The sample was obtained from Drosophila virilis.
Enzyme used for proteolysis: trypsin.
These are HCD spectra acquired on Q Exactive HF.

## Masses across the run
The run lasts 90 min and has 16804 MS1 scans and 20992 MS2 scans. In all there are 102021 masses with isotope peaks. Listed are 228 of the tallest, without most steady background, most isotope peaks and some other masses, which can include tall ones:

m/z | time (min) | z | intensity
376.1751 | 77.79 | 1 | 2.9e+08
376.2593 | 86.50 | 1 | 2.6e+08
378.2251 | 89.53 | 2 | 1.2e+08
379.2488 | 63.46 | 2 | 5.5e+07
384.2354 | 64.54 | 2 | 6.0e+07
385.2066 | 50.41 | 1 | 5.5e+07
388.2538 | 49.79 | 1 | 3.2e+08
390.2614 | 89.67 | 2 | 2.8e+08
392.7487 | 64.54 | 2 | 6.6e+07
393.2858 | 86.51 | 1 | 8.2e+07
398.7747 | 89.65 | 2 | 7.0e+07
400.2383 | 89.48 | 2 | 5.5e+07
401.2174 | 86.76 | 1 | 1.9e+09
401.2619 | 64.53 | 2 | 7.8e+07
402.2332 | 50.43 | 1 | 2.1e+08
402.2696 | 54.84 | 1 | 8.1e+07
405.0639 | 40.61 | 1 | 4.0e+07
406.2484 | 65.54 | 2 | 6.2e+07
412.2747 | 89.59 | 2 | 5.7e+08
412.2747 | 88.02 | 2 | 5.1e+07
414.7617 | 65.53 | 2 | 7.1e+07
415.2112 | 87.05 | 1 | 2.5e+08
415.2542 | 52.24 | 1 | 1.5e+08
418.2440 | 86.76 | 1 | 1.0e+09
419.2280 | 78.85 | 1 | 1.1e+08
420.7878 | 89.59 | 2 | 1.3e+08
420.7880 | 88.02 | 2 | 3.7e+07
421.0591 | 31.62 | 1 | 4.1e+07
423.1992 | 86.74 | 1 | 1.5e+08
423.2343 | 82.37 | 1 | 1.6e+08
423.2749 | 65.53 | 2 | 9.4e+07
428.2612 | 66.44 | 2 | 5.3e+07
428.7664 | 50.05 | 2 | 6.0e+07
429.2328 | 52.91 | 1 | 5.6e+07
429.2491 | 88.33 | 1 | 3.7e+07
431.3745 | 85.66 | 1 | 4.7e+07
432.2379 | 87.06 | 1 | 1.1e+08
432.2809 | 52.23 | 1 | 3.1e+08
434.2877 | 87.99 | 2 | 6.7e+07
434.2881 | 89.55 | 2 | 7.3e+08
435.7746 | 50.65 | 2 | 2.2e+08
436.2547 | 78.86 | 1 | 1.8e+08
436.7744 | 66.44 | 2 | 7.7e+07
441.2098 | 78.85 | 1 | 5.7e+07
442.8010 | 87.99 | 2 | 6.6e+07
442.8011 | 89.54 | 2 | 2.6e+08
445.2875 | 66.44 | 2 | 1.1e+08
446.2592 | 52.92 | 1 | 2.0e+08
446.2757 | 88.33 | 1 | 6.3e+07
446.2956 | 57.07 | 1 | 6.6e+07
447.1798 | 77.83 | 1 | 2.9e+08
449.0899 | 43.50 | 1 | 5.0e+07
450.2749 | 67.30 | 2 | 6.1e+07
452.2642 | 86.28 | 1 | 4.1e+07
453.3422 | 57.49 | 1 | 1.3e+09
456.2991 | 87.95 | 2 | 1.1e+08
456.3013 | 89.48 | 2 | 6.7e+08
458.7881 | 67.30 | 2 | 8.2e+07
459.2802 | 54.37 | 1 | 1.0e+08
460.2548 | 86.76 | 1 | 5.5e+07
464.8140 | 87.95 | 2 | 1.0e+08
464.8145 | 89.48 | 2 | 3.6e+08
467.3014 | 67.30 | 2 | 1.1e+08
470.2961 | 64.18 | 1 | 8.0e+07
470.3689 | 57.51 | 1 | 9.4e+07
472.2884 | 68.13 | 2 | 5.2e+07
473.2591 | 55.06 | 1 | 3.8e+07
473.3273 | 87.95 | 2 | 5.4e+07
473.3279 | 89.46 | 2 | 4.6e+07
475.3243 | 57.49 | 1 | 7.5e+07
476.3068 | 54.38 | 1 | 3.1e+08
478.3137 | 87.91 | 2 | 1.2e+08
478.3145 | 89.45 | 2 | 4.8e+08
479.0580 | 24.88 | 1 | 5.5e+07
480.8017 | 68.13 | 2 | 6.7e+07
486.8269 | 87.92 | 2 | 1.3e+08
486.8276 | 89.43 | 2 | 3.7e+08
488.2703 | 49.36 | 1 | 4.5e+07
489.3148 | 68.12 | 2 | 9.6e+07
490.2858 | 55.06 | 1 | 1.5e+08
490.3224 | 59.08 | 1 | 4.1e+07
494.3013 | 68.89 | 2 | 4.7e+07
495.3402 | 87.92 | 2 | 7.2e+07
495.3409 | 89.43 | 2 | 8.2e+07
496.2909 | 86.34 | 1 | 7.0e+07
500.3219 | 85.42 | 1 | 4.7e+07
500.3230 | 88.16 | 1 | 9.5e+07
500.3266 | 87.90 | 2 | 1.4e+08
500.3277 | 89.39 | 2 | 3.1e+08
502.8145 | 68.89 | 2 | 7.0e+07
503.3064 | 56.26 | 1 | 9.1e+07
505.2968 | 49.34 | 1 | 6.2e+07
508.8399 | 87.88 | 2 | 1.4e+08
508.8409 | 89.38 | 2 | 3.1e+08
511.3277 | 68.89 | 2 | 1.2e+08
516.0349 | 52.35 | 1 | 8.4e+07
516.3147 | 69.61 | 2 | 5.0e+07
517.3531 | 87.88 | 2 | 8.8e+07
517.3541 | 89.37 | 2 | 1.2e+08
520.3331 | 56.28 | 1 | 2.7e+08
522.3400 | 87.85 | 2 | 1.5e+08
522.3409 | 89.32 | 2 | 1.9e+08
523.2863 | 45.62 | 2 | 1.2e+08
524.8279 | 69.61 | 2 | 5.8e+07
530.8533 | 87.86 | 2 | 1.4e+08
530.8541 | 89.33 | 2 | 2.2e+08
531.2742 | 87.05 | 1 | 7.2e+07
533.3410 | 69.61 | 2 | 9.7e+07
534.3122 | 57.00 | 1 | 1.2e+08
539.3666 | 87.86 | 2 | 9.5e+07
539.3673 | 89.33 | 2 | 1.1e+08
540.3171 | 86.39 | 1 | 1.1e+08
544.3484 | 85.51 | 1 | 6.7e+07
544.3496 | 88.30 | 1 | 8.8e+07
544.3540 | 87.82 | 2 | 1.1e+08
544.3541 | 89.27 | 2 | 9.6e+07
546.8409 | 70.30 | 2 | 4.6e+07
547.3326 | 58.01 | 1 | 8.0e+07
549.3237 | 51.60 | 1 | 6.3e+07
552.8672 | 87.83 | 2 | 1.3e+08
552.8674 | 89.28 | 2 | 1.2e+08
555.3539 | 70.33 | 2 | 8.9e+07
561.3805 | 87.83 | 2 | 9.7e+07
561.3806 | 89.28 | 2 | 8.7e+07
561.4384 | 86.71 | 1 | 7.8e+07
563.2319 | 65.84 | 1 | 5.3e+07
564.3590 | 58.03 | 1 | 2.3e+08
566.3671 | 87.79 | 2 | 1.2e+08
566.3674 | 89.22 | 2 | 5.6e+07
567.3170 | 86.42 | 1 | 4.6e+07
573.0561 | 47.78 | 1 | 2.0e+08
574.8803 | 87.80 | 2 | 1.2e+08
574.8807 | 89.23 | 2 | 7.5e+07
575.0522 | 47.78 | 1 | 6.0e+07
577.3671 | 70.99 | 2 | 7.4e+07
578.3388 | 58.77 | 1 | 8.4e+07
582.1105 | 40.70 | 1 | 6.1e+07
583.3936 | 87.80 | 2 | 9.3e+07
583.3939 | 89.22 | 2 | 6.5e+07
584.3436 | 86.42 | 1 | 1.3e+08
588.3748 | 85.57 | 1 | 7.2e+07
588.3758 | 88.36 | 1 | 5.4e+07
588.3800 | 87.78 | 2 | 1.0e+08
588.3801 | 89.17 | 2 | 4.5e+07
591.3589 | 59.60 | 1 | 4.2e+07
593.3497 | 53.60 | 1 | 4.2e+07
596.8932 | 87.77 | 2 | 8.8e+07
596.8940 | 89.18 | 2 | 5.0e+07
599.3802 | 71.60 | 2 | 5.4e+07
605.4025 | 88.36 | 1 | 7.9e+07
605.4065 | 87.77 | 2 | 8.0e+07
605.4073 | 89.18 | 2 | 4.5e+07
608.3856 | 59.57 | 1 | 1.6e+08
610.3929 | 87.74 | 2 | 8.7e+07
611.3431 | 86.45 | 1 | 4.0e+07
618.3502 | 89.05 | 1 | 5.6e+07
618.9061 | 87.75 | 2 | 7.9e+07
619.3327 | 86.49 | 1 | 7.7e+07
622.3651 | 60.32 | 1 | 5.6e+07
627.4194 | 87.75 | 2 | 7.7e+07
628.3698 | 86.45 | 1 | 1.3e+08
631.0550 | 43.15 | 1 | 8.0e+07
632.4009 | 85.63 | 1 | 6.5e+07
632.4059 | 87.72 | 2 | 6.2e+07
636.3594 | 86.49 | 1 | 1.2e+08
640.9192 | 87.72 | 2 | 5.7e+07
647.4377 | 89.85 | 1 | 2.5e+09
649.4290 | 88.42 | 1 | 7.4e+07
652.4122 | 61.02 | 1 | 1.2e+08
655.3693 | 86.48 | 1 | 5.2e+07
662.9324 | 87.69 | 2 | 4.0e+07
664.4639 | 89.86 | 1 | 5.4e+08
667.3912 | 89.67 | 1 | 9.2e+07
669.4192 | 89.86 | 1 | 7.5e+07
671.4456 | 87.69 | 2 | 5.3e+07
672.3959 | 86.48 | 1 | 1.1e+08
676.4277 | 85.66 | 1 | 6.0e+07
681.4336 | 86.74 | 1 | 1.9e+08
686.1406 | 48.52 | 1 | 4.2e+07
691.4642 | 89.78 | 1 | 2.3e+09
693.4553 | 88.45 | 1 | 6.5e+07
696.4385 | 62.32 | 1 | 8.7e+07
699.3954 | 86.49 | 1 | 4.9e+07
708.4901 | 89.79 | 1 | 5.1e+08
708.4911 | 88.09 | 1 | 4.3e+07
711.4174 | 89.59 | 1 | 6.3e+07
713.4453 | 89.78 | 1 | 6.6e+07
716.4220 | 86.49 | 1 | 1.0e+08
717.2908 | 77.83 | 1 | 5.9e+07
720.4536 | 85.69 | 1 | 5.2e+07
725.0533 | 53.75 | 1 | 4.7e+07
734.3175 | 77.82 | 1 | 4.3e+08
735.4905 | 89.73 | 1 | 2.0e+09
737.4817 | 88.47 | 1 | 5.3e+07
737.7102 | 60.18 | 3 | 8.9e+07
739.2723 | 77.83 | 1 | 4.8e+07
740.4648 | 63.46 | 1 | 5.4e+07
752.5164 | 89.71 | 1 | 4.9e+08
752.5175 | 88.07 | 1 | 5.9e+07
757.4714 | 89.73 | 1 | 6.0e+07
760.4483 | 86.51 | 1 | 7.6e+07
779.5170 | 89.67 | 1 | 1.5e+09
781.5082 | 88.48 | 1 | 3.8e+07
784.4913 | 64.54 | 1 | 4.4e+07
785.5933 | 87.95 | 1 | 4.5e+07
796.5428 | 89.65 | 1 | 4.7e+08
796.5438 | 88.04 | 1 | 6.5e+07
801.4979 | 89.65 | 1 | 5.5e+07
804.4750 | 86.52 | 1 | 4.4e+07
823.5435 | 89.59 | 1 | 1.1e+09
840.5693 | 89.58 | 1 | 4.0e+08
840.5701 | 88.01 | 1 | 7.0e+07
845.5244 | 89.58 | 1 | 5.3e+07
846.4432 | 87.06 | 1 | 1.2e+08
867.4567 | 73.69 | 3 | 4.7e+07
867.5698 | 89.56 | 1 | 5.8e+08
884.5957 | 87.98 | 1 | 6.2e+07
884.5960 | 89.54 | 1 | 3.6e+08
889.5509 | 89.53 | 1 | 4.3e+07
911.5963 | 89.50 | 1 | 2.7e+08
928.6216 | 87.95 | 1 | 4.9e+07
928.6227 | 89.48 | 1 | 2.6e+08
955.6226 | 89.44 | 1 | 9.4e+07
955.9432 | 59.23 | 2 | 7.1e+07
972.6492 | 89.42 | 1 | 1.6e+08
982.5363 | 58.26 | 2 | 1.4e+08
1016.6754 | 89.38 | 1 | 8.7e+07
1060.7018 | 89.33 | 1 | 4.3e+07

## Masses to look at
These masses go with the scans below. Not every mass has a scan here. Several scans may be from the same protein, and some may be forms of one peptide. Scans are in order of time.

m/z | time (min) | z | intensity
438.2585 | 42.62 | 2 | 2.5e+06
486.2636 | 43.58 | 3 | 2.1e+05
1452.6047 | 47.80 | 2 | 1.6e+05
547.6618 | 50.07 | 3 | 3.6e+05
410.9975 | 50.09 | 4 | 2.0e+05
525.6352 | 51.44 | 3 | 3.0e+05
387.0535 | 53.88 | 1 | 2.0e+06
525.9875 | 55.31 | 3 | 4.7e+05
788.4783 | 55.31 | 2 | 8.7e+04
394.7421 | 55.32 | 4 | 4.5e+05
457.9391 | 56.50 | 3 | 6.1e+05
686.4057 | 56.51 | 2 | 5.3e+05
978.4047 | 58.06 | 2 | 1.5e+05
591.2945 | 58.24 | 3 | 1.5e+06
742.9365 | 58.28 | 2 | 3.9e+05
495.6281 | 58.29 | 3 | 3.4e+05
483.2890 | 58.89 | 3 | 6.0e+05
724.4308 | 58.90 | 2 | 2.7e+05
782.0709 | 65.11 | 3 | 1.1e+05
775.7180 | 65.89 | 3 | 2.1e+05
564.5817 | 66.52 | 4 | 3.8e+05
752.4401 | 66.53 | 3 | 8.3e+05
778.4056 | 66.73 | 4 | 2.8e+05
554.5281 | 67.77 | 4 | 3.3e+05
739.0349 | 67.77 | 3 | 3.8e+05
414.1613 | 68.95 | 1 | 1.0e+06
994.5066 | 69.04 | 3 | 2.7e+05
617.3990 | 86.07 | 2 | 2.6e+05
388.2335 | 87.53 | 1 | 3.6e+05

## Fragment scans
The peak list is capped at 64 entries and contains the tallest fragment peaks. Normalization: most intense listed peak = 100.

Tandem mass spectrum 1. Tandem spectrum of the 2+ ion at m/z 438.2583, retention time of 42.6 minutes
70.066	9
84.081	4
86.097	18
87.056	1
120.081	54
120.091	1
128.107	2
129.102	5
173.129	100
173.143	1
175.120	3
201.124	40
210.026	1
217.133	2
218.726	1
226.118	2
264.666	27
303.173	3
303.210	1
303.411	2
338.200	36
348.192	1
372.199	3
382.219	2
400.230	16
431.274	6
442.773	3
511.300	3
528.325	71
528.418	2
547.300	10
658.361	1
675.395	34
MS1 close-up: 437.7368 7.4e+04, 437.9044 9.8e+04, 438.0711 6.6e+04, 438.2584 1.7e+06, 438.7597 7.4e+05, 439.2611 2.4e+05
Peak identities: Imm-P 70.066 | Imm-K-NH3 84.081 | Imm-L/I 86.097 | Imm-F 120.081 | y(1)-H2O 129.102 | a(2) 173.129 | b(2) 201.124 | internal PQ 226.118 | y(4)^2 264.666 | y(2) 303.210 | y(5)^2 338.200 | b(3) 348.192 | internal PQR 382.219 | y(3) 431.274 | y(4)-NH3 511.300 | y(4) 528.325 | y(5)-NH3 658.361 | y(5) 675.395
Sequences that fit:
#1 SIFPQRK, leaning

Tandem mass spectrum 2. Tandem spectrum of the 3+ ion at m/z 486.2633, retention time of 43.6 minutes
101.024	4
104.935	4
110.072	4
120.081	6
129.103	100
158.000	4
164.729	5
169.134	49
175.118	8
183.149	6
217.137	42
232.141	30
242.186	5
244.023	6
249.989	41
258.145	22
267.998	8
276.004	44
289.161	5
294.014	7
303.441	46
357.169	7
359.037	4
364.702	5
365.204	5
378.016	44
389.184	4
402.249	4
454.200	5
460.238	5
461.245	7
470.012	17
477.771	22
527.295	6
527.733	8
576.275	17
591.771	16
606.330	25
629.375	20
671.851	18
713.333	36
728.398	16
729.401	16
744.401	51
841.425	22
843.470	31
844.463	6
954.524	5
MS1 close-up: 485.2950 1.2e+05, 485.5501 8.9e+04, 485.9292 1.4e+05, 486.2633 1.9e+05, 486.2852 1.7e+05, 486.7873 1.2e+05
Peak identities: Imm-H 110.072 | y(1) 175.118 | a(2) 217.137 | y(2) 232.141 | internal SAV 258.145 | y(6)^2 357.169 | internal MSAV 389.184 | y(9)^2 527.295 | y(5) 576.275 | y(11)^2 606.330 | y(12)^2 671.851 | y(6) 713.333 | y(7) 841.425 | y(8) 954.524
Sequences that fit:
#1 IMSAVIKHTQDGR at M+1, confident

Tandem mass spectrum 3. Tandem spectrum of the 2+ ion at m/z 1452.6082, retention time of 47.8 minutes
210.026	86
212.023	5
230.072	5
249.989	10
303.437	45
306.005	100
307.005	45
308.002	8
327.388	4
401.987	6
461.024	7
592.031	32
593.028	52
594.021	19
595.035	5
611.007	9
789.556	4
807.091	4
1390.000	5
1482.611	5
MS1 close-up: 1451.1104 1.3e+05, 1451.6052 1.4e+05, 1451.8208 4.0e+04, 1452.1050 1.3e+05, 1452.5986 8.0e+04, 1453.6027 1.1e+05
Peak identities: no assignments
Sequences that fit: no reliable match

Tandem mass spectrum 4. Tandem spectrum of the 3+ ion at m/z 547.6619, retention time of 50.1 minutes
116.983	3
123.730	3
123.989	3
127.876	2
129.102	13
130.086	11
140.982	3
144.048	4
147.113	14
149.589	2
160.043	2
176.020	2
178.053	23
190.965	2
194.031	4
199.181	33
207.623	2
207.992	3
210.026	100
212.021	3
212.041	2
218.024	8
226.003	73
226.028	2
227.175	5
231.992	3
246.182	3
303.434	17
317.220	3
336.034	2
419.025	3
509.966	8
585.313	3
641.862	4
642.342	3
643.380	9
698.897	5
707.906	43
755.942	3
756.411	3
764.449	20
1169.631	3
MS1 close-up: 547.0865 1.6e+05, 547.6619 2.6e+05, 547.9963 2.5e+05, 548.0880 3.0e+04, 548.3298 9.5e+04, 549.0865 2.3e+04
Peak identities: y(1)-H2O 129.102 | y(1)-NH3 130.086 | y(1) 147.113 | a(2) 199.181 | b(2) 227.175 | y(2) 246.182 | y(3) 317.220 | y(14)^3 509.966 | y(12)^2 643.380 | y(13)-H2O^2 698.897 | y(13)^2 707.906 | y(14)-NH3^2 755.942 | y(14)^2 764.449
Sequences that fit:
#1 IIENKRLDAGLTAVK, fairly confident

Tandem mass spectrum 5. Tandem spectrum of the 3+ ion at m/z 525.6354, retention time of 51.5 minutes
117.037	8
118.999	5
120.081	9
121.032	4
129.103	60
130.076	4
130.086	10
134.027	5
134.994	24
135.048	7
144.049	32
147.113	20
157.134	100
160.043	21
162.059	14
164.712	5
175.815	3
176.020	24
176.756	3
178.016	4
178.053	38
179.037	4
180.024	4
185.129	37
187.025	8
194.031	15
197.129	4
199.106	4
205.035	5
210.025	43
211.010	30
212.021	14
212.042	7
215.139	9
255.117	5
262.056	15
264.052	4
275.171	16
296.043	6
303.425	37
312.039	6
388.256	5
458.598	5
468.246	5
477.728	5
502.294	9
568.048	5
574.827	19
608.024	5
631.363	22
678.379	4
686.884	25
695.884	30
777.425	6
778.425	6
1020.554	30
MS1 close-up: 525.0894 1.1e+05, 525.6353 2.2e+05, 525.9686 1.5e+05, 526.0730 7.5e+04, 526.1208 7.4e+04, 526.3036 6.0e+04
Peak identities: Imm-F 120.081 | y(1)-H2O 129.103 | y(1)-NH3 130.086 | y(1) 147.113 | a(2) 157.134 | b(2) 185.129 | y(3) 275.171 | y(4) 388.256 | y(5) 502.294 | y(10)^2 574.827 | y(11)^2 631.363 | y(12)-H2O^2 686.884 | y(12)^2 695.884 | y(7) 777.425 | y(9) 1020.554
Sequences that fit:
#1 AIELKDKFQNIGAK, confident

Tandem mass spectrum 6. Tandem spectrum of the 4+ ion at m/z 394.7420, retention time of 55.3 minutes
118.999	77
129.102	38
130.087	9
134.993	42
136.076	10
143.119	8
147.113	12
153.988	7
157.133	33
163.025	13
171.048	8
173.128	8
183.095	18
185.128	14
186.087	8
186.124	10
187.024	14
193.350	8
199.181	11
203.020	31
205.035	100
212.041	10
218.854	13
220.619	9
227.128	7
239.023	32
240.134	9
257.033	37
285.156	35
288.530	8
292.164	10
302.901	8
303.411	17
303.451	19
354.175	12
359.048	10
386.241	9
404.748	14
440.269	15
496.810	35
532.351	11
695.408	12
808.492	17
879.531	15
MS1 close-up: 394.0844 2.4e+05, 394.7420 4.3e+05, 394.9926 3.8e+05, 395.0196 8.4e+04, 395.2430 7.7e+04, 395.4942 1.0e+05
Peak identities: y(1)-H2O 129.102 | y(1)-NH3 130.087 | Imm-Y 136.076 | a(2) 143.119 | y(1) 147.113 | b(3) 285.156 | y(3)-H2O 386.241 | y(6)^2 404.748 | y(7)^2 440.269 | y(8)^2 496.810 | y(4) 532.351 | y(5) 695.408 | y(6) 808.492 | y(7) 879.531
Sequences that fit:
#1 VANVSLLALYKEKK, confident

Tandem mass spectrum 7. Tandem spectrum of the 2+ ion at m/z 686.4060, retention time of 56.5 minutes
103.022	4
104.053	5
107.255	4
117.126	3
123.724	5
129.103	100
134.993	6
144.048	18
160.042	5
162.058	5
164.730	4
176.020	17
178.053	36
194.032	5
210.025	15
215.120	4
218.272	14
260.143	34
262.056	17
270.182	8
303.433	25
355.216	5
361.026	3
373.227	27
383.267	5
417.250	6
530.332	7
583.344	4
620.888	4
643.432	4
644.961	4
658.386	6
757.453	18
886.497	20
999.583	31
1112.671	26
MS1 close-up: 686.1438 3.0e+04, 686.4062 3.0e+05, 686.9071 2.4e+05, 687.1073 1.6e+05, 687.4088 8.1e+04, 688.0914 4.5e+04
Peak identities: Imm-M 104.053 | y(1)-H2O 129.103 | b(2) 260.143 | b(3)-H2O 355.216 | b(3) 373.227 | y(4) 417.250 | y(5) 530.332 | y(11)^2 620.888 | y(6) 658.386 | y(7) 757.453 | y(8) 886.497 | y(9) 999.583 | y(10) 1112.671
Sequences that fit:
#1 MKILEVQLQAAK, confident

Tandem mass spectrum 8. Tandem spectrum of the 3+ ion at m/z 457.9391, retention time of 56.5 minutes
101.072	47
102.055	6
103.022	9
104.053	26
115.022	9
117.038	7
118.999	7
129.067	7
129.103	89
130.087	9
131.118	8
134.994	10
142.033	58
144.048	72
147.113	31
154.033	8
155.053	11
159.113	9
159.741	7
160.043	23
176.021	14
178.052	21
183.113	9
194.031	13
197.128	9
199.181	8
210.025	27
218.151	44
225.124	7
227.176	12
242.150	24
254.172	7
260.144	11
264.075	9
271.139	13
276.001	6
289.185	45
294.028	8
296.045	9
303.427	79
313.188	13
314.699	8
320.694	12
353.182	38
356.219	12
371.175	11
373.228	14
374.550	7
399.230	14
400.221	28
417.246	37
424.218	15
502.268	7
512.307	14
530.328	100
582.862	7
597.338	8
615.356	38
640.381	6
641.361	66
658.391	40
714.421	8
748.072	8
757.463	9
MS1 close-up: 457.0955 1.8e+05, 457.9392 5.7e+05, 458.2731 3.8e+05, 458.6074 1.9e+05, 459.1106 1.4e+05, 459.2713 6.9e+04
The same neutral mass as scan 7, in a different charge state and at about the same time. Recurring here: scan 7's b(2), b(3), y(4), y(5), y(6) and y(7).
Peak identities: Imm-Q 101.072 | Imm-E 102.055 | Imm-M 104.053 | y(1)-H2O 129.103 | y(1)-NH3 130.087 | y(1) 147.113 | y(2) 218.151 | b(2) 260.144 | internal QAA 271.139 | y(3) 289.185 | internal LQA 313.188 | internal ILE 356.219 | b(3) 373.228 | y(4)-NH3 400.221 | y(4) 417.246 | y(5) 530.328 | b(5) 615.356 | y(6)-NH3 641.361 | y(6) 658.391 | b(6) 714.421 | y(7) 757.463
Sequences that fit:
#1 MKILEVQLQAAK, confident

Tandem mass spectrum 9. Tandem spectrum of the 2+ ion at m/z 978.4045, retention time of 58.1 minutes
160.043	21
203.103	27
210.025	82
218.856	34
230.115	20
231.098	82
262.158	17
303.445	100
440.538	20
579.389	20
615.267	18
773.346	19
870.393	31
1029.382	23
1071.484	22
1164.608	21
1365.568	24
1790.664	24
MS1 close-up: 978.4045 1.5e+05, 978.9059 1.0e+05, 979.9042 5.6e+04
Peak identities: a(2) 203.103 | b(2) 231.098 | y(6) 773.346 | y(7) 870.393 | y(11) 1365.568
Sequences that fit:
#1 TEMTQYMNSPSMNMYK, fairly confident

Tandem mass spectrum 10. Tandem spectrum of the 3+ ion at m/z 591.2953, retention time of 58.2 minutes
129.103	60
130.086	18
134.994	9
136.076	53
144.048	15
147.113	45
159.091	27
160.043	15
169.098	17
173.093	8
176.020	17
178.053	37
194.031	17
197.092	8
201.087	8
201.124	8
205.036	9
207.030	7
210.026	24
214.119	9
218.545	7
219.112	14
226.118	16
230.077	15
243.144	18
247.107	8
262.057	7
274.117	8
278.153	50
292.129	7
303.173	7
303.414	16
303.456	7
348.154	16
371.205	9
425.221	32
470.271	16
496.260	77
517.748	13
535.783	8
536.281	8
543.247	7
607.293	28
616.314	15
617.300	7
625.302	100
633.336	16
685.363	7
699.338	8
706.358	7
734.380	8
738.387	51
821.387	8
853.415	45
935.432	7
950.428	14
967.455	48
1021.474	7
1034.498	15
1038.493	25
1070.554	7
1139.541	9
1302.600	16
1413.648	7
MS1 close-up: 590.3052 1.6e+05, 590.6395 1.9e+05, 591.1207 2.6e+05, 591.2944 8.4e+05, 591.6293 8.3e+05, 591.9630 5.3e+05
Peak identities: y(1)-H2O 129.103 | y(1)-NH3 130.086 | Imm-Y 136.076 | y(1) 147.113 | internal TA 173.093 | b(2)-NH3 197.092 | internal EA 201.087 | b(2) 214.119 | internal AF 219.112 | internal ND 230.077 | internal NK 243.144 | y(2) 278.153 | internal QY 292.129 | internal EAF 348.154 | internal NKQ 371.205 | y(3) 425.221 | b(4) 470.271 | y(4) 496.260 | b(9)^2 517.748 | y(5)-H2O 607.293 | b(5)-NH3 616.314 | y(5) 625.302 | b(5) 633.336 | b(6) 734.380 | y(6) 738.387 | y(7) 853.415 | y(8)-NH3 950.428 | y(8) 967.455 | y(9)-NH3 1021.474 | b(9) 1034.498 | y(9) 1038.493 | y(10) 1139.541 | y(11) 1302.600 | y(12)-NH3 1413.648
Sequences that fit:
#1 VNKQYTANDLEAFMK, confident

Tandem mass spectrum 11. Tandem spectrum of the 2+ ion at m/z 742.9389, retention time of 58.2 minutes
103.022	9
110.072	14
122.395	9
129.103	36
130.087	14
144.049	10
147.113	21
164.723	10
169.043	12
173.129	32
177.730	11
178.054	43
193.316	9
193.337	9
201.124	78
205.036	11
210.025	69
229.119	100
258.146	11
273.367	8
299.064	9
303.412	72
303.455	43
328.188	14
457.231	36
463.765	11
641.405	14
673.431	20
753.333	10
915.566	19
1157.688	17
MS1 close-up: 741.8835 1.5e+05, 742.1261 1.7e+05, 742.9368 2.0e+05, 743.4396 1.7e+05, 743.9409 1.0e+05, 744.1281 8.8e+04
Peak identities: y(1)-H2O 129.103 | y(1)-NH3 130.087 | y(1) 147.113 | a(2) 201.124 | b(2) 229.119 | y(2)-NH3 258.146 | b(3) 328.188 | b(4) 457.231 | y(6) 673.431 | y(8) 915.566 | y(10) 1157.688
Sequences that fit:
#1 DLVEINKTLALQK, confident

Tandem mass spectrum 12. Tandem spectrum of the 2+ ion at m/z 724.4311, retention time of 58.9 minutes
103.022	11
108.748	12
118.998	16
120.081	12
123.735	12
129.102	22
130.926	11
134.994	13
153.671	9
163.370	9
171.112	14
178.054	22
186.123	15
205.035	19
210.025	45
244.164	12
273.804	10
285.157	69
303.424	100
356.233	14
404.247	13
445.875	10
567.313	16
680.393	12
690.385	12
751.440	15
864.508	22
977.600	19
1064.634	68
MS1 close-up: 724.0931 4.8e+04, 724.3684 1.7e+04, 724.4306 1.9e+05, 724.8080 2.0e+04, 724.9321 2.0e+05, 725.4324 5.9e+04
Against scan 6, this peptide measures about 128.09 Da lighter. Shared peaks include scan 6's b(3). Shifted by that mass: scan 6's y(5) to 567.313 (y(4) here), y(6) to 680.393 (y(5) here), y(7) to 751.440 (y(6) here).
Peak identities: y(1)-H2O 129.102 | b(2) 171.112 | b(3) 285.157 | y(3) 404.247 | y(4) 567.313 | y(5) 680.393 | y(6) 751.440 | y(7) 864.508 | y(8) 977.600 | y(9) 1064.634
Sequences that fit:
#1 VANVSLLALYKEK, confident

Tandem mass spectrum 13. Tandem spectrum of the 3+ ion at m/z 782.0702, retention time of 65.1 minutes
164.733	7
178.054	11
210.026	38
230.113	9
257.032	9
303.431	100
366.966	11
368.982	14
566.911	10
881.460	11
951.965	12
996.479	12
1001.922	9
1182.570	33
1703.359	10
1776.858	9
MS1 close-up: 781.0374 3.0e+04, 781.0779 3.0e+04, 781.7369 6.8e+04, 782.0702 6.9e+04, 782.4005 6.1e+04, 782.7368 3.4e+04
Peak identities: y(7) 881.460 | y(15)^2 951.965 | y(8) 996.479 | y(9) 1182.570
Sequences that fit:
#1 KKPSPFTFEVWDFMQEAKK at M+1, tentative

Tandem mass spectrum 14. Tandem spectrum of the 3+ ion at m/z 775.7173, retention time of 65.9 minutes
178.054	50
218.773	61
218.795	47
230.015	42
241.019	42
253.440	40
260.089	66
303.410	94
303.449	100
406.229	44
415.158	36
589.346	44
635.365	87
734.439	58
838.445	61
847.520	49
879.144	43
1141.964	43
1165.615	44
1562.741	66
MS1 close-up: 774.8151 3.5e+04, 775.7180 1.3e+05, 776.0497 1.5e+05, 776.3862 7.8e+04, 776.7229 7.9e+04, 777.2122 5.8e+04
Peak identities: b(3) 260.089 | y(6) 635.365 | y(7) 734.439 | y(15)^2 838.445 | y(8) 847.520
Sequences that fit:
#1 DGSLNYIEENDEVLVAGFGRK, fairly confident

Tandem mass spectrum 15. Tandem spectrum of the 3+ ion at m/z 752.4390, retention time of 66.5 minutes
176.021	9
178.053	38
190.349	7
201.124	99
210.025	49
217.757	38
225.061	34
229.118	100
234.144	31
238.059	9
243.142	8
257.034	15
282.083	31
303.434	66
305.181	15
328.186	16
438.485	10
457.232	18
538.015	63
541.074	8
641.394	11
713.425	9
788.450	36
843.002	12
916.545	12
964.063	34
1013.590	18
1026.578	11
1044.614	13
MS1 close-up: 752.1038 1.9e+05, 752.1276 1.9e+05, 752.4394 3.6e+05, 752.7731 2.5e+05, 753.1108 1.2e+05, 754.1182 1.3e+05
Peak identities: a(2) 201.124 | b(2) 229.118 | y(2) 234.144 | y(3) 305.181 | b(3) 328.186 | b(4) 457.232 | y(13)-NH3^2 713.425 | y(7) 788.450 | y(15)^2 843.002 | y(8) 916.545 | y(17)^2 964.063 | y(18)^2 1013.590 | b(9) 1026.578
Sequences that fit:
#1 DLVEINKTLALQKLQELASK at M+1, confident

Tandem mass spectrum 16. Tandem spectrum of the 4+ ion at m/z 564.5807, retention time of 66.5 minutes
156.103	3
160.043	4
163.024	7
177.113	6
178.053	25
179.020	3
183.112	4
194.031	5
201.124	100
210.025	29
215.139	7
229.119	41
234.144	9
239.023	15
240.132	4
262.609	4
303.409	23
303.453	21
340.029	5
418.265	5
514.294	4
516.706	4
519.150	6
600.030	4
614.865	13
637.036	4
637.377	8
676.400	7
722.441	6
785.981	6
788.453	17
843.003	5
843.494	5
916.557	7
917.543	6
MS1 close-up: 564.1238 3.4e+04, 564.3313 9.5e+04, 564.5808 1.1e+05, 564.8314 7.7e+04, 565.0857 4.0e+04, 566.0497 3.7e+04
Peak identities: a(2) 201.124 | internal TL 215.139 | b(2) 229.119 | y(2) 234.144 | y(4) 418.265 | y(9)-NH3^2 514.294 | y(16)^3 600.030 | y(11)^2 614.865 | y(14)^2 785.981 | y(7) 788.453 | y(15)^2 843.003 | y(8) 916.557
Sequences that fit:
#1 DLVEINKTLALQKLQELASK at M+1, leaning
#2 DLVEIN[+0.9840]KTLALQKLQELASK, doubtful

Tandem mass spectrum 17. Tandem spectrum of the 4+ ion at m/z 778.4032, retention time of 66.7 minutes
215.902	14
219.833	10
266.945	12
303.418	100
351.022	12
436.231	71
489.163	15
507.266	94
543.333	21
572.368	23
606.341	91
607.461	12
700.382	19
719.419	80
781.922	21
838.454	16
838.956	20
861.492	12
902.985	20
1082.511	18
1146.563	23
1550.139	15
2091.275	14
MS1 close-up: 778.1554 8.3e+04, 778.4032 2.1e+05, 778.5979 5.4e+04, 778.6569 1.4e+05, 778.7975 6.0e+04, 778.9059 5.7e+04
Peak identities: y(4) 436.231 | y(5) 507.266 | b(5)-H2O 543.333 | y(6) 606.341 | b(13)^2 700.382 | y(7) 719.419 | b(14)^2 781.922 | b(15)^2 838.454 | b(15)^2 13C 838.956 | b(16)^2 902.985 | b(20)^2 1146.563
Sequences that fit:
#1 KITAFVPRDGSLNYIEENDEVLVAGFGR at M+1, fairly confident
#2 KITAFVPRDGSLNYIEEN[+0.9840]DEVLVAGFGR, doubtful

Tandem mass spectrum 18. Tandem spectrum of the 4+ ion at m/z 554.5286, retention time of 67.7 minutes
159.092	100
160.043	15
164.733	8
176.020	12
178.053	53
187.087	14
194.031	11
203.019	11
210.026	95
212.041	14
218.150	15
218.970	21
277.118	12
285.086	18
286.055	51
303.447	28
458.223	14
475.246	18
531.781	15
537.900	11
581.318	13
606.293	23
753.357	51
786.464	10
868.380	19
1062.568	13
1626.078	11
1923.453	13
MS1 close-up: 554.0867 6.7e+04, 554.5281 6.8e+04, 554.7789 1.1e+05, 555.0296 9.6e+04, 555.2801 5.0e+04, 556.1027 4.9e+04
Peak identities: Imm-W 159.092 | y(2) 218.150 | internal FE 277.118 | y(4)-NH3 458.223 | y(4) 475.246 | b(9)^2 531.781 | b(10)^2 581.318 | y(5) 606.293 | y(6) 753.357 | b(7) 786.464 | y(7) 868.380 | b(9) 1062.568
Sequences that fit:
#1 KKPSPFTFEVWDFMQEAK, fairly confident

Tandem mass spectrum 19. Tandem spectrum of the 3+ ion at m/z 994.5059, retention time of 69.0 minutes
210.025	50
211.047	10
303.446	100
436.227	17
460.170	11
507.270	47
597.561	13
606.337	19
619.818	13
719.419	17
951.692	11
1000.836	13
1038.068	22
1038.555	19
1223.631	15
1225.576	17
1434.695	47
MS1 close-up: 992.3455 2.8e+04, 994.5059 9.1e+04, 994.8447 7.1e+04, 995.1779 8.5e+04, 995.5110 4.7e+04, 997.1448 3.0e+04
Peak identities: y(4) 436.227 | y(5) 507.270 | y(6) 606.337 | y(7) 719.419 | y(13) 1434.695
Sequences that fit:
#1 ITAFVPRDGSLNYIEENDEVLVAGFGR, tentative

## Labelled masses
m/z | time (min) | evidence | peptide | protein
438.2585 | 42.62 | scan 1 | SIFPQRK (uncertain) | Large ribosomal subunit protein uL29 (B4M807), if the peptide is right
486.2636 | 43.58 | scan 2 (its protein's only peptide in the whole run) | IMSAVIKHTQDGR at M+1 | ATP-dependent helicase brm (B4LDZ1) (rests on one peptide)
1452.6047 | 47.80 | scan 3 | not assigned | -
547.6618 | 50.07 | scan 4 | IIENKRLDAGLTAVK | Regulatory protein zeste (A0A0Q9WDM7)
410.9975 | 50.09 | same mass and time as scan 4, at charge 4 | IIENKRLDAGLTAVK | Regulatory protein zeste (A0A0Q9WDM7)
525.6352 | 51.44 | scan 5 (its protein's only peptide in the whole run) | AIELKDKFQNIGAK | Heat shock protein 60 (B4MAL6) (rests on one peptide)
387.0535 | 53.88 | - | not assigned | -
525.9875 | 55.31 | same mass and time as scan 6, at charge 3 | VANVSLLALYKEKK | Small ribosomal subunit protein uS12 (B4LLE1)
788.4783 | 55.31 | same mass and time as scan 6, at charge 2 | VANVSLLALYKEKK | Small ribosomal subunit protein uS12 (B4LLE1)
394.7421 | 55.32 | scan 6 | VANVSLLALYKEKK | Small ribosomal subunit protein uS12 (B4LLE1)
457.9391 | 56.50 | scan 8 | MKILEVQLQAAK | Regulatory protein zeste (A0A0Q9WDM7)
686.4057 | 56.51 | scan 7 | MKILEVQLQAAK | Regulatory protein zeste (A0A0Q9WDM7)
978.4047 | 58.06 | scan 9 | TEMTQYMNSPSMNMYK | Regulatory protein zeste (A0A0Q9WDM7)
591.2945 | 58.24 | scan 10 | VNKQYTANDLEAFMK | Regulatory protein zeste (A0A0Q9WDM7)
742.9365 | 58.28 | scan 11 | DLVEINKTLALQK | Regulatory protein zeste (A0A0Q9WDM7)
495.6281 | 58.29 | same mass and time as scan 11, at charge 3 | DLVEINKTLALQK | Regulatory protein zeste (A0A0Q9WDM7)
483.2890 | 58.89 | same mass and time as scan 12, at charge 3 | VANVSLLALYKEK | Small ribosomal subunit protein uS12 (B4LLE1)
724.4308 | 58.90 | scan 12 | VANVSLLALYKEK | Small ribosomal subunit protein uS12 (B4LLE1)
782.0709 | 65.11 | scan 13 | KKPSPFTFEVWDFMQEAKK at M+1 (uncertain) | Regulatory protein zeste (A0A0Q9WDM7), if the peptide is right
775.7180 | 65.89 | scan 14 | DGSLNYIEENDEVLVAGFGRK | Small ribosomal subunit protein uS12 (B4LLE1)
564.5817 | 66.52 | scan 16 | DLVEINKTLALQKLQELASK at M+1 (uncertain) | Regulatory protein zeste (A0A0Q9WDM7)
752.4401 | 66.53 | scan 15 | DLVEINKTLALQKLQELASK at M+1 | Regulatory protein zeste (A0A0Q9WDM7)
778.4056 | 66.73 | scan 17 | KITAFVPRDGSLNYIEENDEVLVAGFGR at M+1 | Small ribosomal subunit protein uS12 (B4LLE1)
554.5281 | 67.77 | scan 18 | KKPSPFTFEVWDFMQEAK | Regulatory protein zeste (A0A0Q9WDM7)
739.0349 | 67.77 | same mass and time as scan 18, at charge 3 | KKPSPFTFEVWDFMQEAK | Regulatory protein zeste (A0A0Q9WDM7)
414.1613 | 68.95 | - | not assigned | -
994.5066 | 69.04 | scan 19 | ITAFVPRDGSLNYIEENDEVLVAGFGR (uncertain) | Small ribosomal subunit protein uS12 (B4LLE1), if the peptide is right
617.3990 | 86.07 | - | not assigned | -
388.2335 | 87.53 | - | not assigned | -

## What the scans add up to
- Scans 4, 7, 8, 9, 10, 11, 15, 16 and 18: 7 peptides of Regulatory protein zeste (Dvir\GJ22350, A0A0Q9WDM7). These scans cover residues 6-20, 40-55, 81-95, 152-169, 454-465 and 469-488 of its 492 residues. Scan 13 may belong here too.
- Scans 6, 12, 14 and 17: 4 peptides of Small ribosomal subunit protein uS12 (Dvir\GJ22302, B4LLE1). These scans cover residues 80-108 and 125-138 of its 143 residues. Scan 19 may belong here too.